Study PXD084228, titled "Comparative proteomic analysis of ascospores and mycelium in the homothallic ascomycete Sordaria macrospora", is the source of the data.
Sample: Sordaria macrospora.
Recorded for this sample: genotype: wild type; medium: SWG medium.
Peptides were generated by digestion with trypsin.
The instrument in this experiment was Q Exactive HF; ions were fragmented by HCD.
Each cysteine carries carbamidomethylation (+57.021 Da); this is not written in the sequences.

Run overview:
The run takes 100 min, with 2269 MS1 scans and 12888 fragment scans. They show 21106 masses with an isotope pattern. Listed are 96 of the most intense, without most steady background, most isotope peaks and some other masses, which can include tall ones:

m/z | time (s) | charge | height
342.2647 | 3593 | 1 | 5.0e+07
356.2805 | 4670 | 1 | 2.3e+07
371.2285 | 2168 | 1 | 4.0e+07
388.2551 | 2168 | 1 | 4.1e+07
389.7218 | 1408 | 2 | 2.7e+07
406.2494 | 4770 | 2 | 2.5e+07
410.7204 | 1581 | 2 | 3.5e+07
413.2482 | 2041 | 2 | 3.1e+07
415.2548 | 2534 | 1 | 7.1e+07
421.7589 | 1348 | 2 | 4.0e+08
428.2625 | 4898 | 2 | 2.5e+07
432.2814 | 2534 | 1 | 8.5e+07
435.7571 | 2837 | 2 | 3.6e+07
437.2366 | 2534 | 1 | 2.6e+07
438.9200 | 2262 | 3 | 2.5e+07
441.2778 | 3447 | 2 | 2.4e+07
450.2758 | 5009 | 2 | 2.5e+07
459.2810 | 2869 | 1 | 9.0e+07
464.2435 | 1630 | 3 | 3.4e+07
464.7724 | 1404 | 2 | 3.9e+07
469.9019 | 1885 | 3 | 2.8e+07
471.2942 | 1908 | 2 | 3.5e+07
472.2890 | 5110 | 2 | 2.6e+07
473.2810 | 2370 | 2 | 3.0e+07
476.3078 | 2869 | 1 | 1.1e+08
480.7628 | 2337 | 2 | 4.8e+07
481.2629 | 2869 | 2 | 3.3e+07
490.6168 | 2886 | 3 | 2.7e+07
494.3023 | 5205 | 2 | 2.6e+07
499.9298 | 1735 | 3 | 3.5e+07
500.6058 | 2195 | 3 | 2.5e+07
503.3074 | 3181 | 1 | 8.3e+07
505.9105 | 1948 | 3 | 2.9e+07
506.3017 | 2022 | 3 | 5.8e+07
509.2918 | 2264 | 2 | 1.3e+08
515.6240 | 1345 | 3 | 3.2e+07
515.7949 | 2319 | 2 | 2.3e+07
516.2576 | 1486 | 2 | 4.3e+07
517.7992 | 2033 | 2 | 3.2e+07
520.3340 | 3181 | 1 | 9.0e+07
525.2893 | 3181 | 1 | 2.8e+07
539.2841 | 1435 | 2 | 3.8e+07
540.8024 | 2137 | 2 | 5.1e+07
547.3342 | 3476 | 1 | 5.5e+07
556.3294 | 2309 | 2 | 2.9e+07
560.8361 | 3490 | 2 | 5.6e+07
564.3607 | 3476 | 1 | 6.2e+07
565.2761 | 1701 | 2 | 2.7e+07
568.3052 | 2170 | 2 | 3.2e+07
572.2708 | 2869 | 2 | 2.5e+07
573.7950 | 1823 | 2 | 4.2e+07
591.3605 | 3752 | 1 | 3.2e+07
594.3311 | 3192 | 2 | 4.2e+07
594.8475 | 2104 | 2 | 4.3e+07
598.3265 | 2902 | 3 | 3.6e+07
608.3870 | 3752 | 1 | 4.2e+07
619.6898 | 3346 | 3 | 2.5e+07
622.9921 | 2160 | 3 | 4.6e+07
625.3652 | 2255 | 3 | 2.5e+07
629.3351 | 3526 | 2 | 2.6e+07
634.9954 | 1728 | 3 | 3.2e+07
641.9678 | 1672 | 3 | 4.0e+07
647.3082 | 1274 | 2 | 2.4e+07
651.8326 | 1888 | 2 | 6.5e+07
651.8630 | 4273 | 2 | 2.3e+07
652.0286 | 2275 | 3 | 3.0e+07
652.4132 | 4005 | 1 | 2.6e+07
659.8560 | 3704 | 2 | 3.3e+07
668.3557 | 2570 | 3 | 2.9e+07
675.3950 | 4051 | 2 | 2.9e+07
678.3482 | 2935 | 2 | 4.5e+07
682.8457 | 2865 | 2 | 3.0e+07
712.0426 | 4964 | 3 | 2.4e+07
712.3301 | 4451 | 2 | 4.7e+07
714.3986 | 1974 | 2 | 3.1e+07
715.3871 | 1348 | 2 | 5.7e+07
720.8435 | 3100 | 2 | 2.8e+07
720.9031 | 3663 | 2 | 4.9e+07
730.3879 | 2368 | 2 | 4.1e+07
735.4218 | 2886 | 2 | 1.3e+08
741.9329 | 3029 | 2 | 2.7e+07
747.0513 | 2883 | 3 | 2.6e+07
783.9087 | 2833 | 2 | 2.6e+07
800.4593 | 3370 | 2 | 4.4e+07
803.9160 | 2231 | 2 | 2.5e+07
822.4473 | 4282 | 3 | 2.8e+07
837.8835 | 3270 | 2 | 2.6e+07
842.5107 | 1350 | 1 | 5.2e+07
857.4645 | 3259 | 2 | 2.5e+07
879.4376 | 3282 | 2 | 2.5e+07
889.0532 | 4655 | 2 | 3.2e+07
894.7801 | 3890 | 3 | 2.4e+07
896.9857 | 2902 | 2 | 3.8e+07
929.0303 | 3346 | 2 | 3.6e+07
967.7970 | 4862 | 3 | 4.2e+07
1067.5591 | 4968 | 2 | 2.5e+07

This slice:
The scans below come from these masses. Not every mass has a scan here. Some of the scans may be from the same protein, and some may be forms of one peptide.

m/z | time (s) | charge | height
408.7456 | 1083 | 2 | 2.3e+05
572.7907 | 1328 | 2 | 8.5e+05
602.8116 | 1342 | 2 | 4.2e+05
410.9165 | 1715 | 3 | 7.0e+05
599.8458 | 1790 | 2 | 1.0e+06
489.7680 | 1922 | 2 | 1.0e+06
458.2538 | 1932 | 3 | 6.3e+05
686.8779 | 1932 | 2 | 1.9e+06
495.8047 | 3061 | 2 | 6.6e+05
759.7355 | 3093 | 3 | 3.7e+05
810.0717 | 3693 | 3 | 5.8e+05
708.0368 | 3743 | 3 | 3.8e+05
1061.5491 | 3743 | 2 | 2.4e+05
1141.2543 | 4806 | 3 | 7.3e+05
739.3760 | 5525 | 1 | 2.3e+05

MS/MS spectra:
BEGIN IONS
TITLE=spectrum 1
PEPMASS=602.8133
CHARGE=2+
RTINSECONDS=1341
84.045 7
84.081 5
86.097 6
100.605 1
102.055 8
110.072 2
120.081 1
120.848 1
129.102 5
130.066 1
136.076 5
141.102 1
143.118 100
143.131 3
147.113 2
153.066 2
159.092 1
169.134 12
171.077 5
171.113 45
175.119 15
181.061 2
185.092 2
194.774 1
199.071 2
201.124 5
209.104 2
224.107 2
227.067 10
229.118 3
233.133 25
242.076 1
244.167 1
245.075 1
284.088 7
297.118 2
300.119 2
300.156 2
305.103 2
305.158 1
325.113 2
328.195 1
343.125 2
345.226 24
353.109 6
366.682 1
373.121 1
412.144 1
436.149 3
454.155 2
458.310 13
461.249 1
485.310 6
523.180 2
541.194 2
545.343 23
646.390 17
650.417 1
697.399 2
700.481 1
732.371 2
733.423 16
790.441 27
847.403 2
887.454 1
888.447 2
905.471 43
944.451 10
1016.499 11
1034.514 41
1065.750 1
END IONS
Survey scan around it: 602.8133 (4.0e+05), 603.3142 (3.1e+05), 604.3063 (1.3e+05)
Ranked matches: unknown

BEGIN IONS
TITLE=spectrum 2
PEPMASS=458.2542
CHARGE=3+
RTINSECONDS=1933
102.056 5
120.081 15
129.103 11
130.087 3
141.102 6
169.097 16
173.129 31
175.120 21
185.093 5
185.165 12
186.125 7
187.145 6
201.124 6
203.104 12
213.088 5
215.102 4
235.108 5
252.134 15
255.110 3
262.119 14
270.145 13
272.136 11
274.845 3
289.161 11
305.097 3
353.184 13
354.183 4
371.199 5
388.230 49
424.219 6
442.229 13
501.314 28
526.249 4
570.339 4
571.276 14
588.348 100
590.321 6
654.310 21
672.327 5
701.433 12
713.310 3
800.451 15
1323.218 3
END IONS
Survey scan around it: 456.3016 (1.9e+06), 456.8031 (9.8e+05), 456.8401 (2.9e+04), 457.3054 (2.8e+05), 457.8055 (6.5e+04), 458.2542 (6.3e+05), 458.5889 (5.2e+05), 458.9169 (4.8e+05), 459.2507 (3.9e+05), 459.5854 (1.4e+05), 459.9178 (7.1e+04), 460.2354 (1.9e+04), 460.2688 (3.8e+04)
Ranked matches:
- PATTAETLSLVNR: 99%
Marked peaks: 102.056 [imm(E)], 141.102 [a2], 169.097 [b2], 173.129 [internal LS-28], 175.120 [y1], 185.093 [internal TT-18], 201.124 [internal LS], 203.104 [internal TT], 252.134 [b3-18], 270.145 [b3], 272.136 [y2-17], 289.161 [y2], 353.184 [b4-18], 371.199 [b4], 388.230 [y3], 424.219 [b5-18], 442.229 [b5], 501.314 [y4], 570.339 [y5-18], 571.276 [b6], 588.348 [y5], 654.310 [b7-18], 672.327 [b7], 701.433 [y6]

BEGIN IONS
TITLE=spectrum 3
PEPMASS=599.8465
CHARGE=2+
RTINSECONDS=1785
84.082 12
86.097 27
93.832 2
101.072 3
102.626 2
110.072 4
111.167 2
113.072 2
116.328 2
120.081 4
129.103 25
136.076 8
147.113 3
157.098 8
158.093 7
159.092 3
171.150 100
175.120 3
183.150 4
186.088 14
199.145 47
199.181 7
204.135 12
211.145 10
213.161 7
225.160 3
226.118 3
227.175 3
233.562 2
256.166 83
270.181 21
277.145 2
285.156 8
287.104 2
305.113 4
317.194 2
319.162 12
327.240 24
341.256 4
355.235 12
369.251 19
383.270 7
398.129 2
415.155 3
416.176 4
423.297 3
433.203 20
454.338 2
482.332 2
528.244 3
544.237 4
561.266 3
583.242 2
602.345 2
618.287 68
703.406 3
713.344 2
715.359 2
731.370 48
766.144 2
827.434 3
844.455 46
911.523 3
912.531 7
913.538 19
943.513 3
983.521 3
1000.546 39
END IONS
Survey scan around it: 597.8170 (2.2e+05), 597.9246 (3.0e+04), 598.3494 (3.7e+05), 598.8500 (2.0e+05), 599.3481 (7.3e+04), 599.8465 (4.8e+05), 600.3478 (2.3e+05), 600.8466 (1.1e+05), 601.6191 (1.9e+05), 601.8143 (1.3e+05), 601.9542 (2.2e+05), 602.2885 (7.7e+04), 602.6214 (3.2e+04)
Ranked matches:
- VVGVLLGQNDGK: 99%
Marked peaks: 84.082 [imm(K-17)], 86.097 [imm(L/I)], 101.072 [imm(Q)], 129.103 [y1-18], 147.113 [y1], 157.098 [internal VG], 158.093 [internal GQ-28], 171.150 [a2], 186.088 [internal GQ], 199.145 [b2], 199.181 [internal LL-28], 204.135 [y2], 213.161 [internal VL], 227.175 [internal LL], 256.166 [b3], 270.181 [internal GVL], 319.162 [y3], 327.240 [a4], 355.235 [b4], 369.251 [internal VGVL], 415.155 [internal GQND], 416.176 [y4-17], 433.203 [y4], 544.237 [y5-17], 561.266 [y5], 618.287 [y6], 731.370 [y7], 827.434 [y8-17], 844.455 [y8], 943.513 [y9], 983.521 [y10-17], 1000.546 [y10]

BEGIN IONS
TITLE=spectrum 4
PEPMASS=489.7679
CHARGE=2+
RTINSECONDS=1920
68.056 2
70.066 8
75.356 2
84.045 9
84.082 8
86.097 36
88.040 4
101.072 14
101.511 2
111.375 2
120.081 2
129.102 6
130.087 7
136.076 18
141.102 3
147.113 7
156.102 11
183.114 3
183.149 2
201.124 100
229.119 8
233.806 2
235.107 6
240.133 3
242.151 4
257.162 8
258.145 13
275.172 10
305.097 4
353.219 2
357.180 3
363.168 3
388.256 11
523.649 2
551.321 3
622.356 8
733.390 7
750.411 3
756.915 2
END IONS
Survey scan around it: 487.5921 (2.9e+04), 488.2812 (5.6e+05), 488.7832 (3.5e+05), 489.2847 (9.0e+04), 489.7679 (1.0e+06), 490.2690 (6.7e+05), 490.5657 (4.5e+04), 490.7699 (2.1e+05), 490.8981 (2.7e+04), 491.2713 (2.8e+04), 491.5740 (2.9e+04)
Ranked matches:
- DIQAYLQK: 99%
Marked peaks: 84.045 [imm(Q-17)], 84.082 [imm(K-17)], 86.097 [imm(L/I)], 88.040 [a1], 101.072 [imm(Q)], 129.102 [y1-18], 130.087 [y1-17], 136.076 [imm(Y)], 147.113 [y1], 201.124 [a2], 229.119 [b2], 235.107 [internal AY], 242.151 [internal IQ], 257.162 [y2-18], 258.145 [y2-17], 275.172 [y2], 357.180 [b3], 363.168 [internal QAY], 388.256 [y3], 551.321 [y4], 622.356 [y5], 733.390 [y6-17], 750.411 [y6]

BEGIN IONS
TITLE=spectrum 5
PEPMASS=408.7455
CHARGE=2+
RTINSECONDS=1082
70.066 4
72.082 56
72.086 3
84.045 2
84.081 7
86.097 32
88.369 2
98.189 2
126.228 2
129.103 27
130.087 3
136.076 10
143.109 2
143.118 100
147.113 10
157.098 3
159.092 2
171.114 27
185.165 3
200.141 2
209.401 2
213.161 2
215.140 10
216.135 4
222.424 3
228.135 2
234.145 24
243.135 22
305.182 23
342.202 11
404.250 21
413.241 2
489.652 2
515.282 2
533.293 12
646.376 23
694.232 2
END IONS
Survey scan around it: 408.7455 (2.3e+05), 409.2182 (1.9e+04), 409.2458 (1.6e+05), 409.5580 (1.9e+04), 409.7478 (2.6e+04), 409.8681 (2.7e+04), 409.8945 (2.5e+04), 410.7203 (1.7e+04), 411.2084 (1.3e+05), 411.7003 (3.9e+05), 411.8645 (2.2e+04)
Ranked matches:
- AVLEVASK: 99%
Marked peaks: 72.082 [imm(V)], 84.045 [imm(E-18)], 84.081 [imm(K-17)], 86.097 [imm(L/I)], 129.103 [y1-18], 130.087 [y1-17], 143.118 [a2], 147.113 [y1], 171.114 [b2], 185.165 [internal VL-28], 213.161 [internal VL], 215.140 [internal LE-28], 216.135 [y2-18], 234.145 [y2], 243.135 [internal LE], 305.182 [y3], 342.202 [internal VLE], 404.250 [y4], 413.241 [b4], 515.282 [y5-18], 533.293 [y5], 646.376 [y6]

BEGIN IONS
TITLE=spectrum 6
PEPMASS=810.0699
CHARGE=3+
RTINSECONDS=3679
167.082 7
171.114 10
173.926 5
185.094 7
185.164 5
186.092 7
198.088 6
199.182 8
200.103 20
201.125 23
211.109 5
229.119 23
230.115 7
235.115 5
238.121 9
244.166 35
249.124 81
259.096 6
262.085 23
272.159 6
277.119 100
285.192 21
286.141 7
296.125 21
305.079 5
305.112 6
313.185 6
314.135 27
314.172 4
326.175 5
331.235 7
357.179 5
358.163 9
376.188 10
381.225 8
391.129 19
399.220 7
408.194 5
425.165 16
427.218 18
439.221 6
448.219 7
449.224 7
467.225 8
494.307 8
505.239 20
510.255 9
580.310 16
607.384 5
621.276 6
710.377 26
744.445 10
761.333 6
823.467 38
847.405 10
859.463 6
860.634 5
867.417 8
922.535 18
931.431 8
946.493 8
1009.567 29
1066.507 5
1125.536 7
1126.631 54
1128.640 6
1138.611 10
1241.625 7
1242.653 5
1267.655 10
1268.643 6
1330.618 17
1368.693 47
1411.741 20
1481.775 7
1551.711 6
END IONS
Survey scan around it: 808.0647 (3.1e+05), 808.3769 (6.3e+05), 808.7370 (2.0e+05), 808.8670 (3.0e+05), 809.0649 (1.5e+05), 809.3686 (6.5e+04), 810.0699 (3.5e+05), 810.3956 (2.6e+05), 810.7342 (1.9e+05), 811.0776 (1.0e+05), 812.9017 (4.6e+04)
Ranked matches:
- FEVEEPSEITEESVLSELHPK: 99%
Marked peaks: 167.082 [internal PS-18], 185.094 [internal PS], 201.125 [internal LS], 211.109 [internal EV-18], 229.119 [internal EV], 244.166 [y2], 249.124 [a2], 277.119 [b2], 296.125 [internal EPS-18], 314.135 [internal EPS], 358.163 [internal EVE], 376.188 [b3], 381.225 [y3], 427.218 [internal PSEI], 467.225 [internal SELH], 494.307 [y4], 710.377 [y6], 823.467 [y7], 922.535 [y8], 1009.567 [y9], 1138.611 [y10], 1267.655 [y11], 1368.693 [y12], 1481.775 [y13]

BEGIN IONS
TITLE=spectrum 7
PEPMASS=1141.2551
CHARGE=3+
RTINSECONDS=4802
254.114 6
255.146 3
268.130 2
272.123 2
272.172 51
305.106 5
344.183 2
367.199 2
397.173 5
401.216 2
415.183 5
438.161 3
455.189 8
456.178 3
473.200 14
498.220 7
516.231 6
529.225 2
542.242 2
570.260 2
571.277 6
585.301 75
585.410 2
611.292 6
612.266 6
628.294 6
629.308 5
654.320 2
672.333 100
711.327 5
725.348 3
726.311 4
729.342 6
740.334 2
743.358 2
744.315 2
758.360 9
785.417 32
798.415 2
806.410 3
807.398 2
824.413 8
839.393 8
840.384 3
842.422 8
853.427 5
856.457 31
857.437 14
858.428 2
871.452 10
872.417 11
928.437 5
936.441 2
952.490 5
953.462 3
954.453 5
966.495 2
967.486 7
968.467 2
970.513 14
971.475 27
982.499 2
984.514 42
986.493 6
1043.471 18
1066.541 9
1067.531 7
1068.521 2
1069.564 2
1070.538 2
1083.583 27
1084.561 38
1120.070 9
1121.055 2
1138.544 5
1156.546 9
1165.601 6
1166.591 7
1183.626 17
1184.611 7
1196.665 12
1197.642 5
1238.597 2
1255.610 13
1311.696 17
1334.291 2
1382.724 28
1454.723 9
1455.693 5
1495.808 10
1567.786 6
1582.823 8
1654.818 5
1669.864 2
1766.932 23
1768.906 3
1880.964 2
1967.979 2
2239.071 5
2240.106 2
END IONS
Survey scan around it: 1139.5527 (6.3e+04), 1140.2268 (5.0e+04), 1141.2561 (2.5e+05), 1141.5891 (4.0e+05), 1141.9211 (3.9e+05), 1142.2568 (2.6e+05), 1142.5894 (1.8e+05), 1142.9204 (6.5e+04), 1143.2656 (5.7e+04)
Ranked matches:
- VNPTSETIELVPSSSNPSSIADLVQAISPSEPR: 99%
Marked peaks: 254.114 [internal PSS-18], 255.146 [y2-17], 272.123 [internal PSS], 272.172 [y2], 344.183 [internal ETI], 401.216 [y3], 415.183 [internal PTSE], 473.200 [internal PSSSN], 516.231 [internal PTSET], 571.277 [internal PSSIAD], 585.301 [y5], 628.294 [b6], 654.320 [y6-18], 672.333 [y6], 711.327 [b7-18], 729.342 [b7], 785.417 [y7], 824.413 [b8-18], 842.422 [b8], 856.457 [y8], 953.462 [b9-18], 954.453 [b9-17], 966.495 [y9-18], 967.486 [y9-17], 971.475 [b9], 984.514 [y9], 1066.541 [b10-18], 1067.531 [b10-17], 1083.583 [y10], 1084.561 [b10], 1120.070 [y22^2], 1165.601 [b11-18], 1166.591 [b11-17], 1183.626 [b11], 1196.665 [y11], 1311.696 [y12], 1382.724 [y13], 1454.723 [b14], 1495.808 [y14], 1582.823 [y15], 1669.864 [y16], 1766.932 [y17], 1880.964 [y18], 1967.979 [y19]

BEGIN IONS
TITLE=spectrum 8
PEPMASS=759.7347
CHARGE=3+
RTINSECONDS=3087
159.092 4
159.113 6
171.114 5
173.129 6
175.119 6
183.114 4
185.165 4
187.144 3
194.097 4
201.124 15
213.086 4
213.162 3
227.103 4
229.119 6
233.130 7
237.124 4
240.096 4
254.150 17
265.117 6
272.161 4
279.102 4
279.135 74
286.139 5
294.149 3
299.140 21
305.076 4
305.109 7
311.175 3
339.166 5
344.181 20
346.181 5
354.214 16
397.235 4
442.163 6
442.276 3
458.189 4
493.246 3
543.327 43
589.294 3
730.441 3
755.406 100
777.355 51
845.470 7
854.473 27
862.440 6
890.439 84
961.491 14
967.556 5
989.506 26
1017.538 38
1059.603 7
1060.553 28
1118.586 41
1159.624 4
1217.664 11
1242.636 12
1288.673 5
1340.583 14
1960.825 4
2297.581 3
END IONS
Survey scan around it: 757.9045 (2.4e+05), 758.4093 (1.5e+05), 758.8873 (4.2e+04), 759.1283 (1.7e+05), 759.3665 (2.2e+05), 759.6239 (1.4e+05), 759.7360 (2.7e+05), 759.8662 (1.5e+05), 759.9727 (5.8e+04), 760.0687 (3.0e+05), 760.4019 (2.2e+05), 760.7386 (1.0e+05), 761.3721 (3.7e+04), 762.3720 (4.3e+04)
Ranked matches:
- RYDSSPALVAVTYVPDTAPVR: 99%
Marked peaks: 171.114 [internal VA], 173.129 [internal VT-28], 175.119 [y1], 183.114 [internal VT-18], 185.165 [internal LV-28], 201.124 [internal VT], 213.086 [internal PD], 213.162 [internal LV], 237.124 [internal TY-28], 254.150 [internal AVT-18], 265.117 [internal TY], 272.161 [internal AVT], 354.214 [y3-17], 442.276 [y4], 543.327 [y5], 755.406 [y7], 777.355 [b7], 854.473 [y8], 862.440 [a8], 890.439 [b8], 989.506 [b9], 1017.538 [y9], 1060.553 [b10], 1118.586 [y10], 1159.624 [b11], 1217.664 [y11], 1242.636 [b12-18]

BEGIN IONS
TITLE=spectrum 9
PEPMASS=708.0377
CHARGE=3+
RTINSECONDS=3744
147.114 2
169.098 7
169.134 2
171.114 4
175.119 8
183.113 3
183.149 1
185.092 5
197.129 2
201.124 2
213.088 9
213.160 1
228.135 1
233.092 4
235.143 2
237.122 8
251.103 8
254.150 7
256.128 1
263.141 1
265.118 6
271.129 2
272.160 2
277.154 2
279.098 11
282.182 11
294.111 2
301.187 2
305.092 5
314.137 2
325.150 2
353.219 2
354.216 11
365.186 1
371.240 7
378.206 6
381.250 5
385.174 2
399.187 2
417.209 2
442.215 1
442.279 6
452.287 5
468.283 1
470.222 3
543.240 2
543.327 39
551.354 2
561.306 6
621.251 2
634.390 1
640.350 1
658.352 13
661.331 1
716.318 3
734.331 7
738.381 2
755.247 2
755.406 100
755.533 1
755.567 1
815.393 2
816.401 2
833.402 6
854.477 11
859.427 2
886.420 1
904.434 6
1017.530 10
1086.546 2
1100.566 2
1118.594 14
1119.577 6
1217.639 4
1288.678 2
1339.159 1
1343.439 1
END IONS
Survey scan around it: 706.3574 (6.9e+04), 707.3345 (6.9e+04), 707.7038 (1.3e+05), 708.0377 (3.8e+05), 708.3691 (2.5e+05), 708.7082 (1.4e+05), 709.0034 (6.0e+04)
Ranked matches:
- YDSSPALVAVTYVPDTAPVR at M+1: 99%
Marked peaks: 169.098 [internal PA], 169.134 [internal VP-28], 171.114 [internal VA], 175.119 [y1], 183.113 [internal VT-18], 185.092 [internal SP], 197.129 [internal VP], 201.124 [internal VT], 213.088 [internal PD], 213.160 [internal LV], 235.143 [internal YV-28], 237.122 [internal TY-28], 251.103 [a2], 254.150 [internal AVT-18], 256.128 [internal SPA], 263.141 [internal YV], 265.118 [internal TY], 272.160 [internal AVT], 279.098 [b2], 282.182 [internal PAL], 314.137 [internal PDT], 354.216 [y3-17], 371.240 [y3], 378.206 [y7^2], 381.250 [internal PALV], 385.174 [internal PDTA], 442.279 [y4], 452.287 [internal PALVA], 543.327 [y5], 551.354 [internal PALVAV], 621.251 [b6], 640.350 [y6-18], 658.352 [y6], 716.318 [b7-18], 734.331 [b7], 738.381 [y7-17], 755.406 [y7], 815.393 [b8-18], 816.401 [b8-18 isotope], 833.402 [b8], 854.477 [y8], 886.420 [b9-18], 904.434 [b9], 1017.530 [y9], 1086.546 [b11-18], 1100.566 [y10-18], 1118.594 [y10], 1217.639 [y11], 1288.678 [y12]

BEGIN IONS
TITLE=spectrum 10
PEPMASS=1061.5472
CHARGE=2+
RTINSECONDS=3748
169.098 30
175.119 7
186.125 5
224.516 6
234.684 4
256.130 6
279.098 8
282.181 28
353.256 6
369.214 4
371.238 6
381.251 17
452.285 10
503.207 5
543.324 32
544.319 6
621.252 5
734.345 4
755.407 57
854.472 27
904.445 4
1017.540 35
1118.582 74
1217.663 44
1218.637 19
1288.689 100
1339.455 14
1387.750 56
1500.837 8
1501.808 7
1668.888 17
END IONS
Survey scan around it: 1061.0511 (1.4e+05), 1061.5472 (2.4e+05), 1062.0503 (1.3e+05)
Ranked matches:
- YDSSPALVAVTYVPDTAPVR at M+1: 99%
Marked peaks: 169.098 [internal PA], 175.119 [y1], 256.130 [internal SPA], 279.098 [b2], 282.181 [internal PAL], 369.214 [internal SPAL], 371.238 [y3], 381.251 [internal PALV], 452.285 [internal PALVA], 543.324 [y5], 621.252 [b6], 734.345 [b7], 755.407 [y7], 854.472 [y8], 904.445 [b9], 1017.540 [y9], 1118.582 [y10], 1217.663 [y11], 1288.689 [y12], 1387.750 [y13], 1500.837 [y14]

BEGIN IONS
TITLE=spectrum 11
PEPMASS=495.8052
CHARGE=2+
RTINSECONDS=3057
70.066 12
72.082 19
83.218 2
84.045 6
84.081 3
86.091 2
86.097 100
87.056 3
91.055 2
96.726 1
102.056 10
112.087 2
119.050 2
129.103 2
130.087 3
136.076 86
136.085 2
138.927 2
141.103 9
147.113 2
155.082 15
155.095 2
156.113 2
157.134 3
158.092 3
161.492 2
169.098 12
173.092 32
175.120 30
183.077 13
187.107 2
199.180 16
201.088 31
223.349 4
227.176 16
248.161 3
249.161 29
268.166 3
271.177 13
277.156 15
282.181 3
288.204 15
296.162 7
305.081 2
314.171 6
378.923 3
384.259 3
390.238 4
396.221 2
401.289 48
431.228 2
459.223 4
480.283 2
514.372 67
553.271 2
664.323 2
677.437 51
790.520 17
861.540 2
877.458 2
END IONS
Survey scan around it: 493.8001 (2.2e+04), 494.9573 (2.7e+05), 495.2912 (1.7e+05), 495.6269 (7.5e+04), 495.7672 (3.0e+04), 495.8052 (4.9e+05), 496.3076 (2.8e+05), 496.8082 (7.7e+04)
Ranked matches:
- EALYIILR: 99%
Marked peaks: 84.045 [imm(E-18)], 86.097 [imm(L/I)], 102.056 [a1], 112.087 [imm(R-17)], 136.076 [imm(Y)], 158.092 [y1-17], 173.092 [a2], 175.120 [y1], 183.077 [b2-18], 199.180 [internal II-28], 201.088 [b2], 227.176 [internal II], 249.161 [internal LY-28], 271.177 [y2-17], 277.156 [internal LY], 288.204 [y2], 296.162 [b3-18], 314.171 [b3], 384.259 [y3-17], 390.238 [internal LYI], 401.289 [y3], 459.223 [b4-18], 514.372 [y4], 677.437 [y5], 790.520 [y6]

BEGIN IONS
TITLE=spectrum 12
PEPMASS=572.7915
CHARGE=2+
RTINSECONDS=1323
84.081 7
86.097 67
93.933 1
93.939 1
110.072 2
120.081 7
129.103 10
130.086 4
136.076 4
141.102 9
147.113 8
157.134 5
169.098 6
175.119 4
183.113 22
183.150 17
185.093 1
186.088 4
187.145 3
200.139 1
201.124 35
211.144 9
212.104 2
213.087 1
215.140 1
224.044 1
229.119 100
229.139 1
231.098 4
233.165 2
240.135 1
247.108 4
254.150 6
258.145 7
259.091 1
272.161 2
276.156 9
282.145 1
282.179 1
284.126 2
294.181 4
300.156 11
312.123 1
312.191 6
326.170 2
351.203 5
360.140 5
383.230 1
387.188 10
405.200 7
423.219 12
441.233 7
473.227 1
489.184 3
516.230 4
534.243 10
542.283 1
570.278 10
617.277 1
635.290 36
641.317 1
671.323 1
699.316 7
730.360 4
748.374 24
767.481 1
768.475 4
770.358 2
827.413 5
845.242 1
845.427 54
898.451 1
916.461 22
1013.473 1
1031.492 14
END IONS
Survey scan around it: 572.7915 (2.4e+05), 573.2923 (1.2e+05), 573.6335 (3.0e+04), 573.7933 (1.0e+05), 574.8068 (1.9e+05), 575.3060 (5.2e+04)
Ranked matches:
- LDAPLTEEEK: 99%
Marked peaks: 84.081 [imm(K-17)], 86.097 [imm(L/I)], 129.103 [y1-18], 130.086 [y1-17], 141.102 [internal AP-28], 147.113 [y1], 169.098 [internal AP], 183.150 [internal PL-28], 187.145 [internal LT-28], 201.124 [a2], 211.144 [internal PL], 213.087 [internal TE-18], 215.140 [internal LT], 229.119 [b2], 231.098 [internal TE], 258.145 [y2-18], 259.091 [internal EE], 272.161 [a3], 276.156 [y2], 282.145 [b3-18], 284.126 [internal DAP], 294.181 [internal PLT-18], 300.156 [b3], 312.191 [internal PLT], 360.140 [internal TEE], 383.230 [internal APLT], 387.188 [y3-18], 405.200 [y3], 423.219 [y7^2], 441.233 [internal PLTE], 473.227 [internal LTEE], 489.184 [internal TEEE], 516.230 [y4-18], 534.243 [y4], 570.278 [internal PLTEE], 617.277 [y5-18], 635.290 [y5], 730.360 [y6-18], 748.374 [y6], 827.413 [y7-18], 845.427 [y7], 898.451 [y8-18], 916.461 [y8], 1013.473 [y9-18], 1031.492 [y9]

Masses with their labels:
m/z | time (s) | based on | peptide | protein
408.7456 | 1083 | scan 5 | AVLEVASK | Twinfilin (A0A8S8ZSN1)
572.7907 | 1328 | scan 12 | LDAPLTEEEK | Twinfilin (A0A8S8ZSN1)
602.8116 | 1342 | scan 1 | not assigned | -
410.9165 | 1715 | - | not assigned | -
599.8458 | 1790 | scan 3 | VVGVLLGQNDGK | MPN domain-containing protein (A0A8S9A0N4)
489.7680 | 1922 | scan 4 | DIQAYLQK | MPN domain-containing protein (A0A8S9A0N4)
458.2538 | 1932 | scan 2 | PATTAETLSLVNR | MPN domain-containing protein (A0A8S9A0N4)
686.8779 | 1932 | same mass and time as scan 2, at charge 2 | PATTAETLSLVNR | MPN domain-containing protein (A0A8S9A0N4)
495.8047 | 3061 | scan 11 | EALYIILR | Twinfilin (A0A8S8ZSN1)
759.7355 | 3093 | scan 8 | RYDSSPALVAVTYVPDTAPVR | Twinfilin (A0A8S8ZSN1)
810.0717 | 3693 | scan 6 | FEVEEPSEITEESVLSELHPK | Twinfilin (A0A8S8ZSN1)
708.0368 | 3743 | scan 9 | YDSSPALVAVTYVPDTAPVR at M+1 | Twinfilin (A0A8S8ZSN1)
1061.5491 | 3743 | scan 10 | YDSSPALVAVTYVPDTAPVR at M+1 | Twinfilin (A0A8S8ZSN1)
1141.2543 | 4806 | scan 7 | VNPTSETIELVPSSSNPSSIADLVQAISPSEPR | Twinfilin (A0A8S8ZSN1)
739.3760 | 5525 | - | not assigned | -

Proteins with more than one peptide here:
- Scans 2, 3 and 4: 3 peptides of MPN domain-containing protein (SMACR_02307, A0A8S9A0N4). These scans cover residues 2-14, 43-54 and 215-222 of its 353 residues.
- Scans 5, 6, 7, 8, 9, 10, 11 and 12: 7 peptides of Twinfilin (SMACR_05307, A0A8S8ZSN1). These scans cover residues 70-98, 145-154, 209-241, 287-294 and 303-323 of its 339 residues.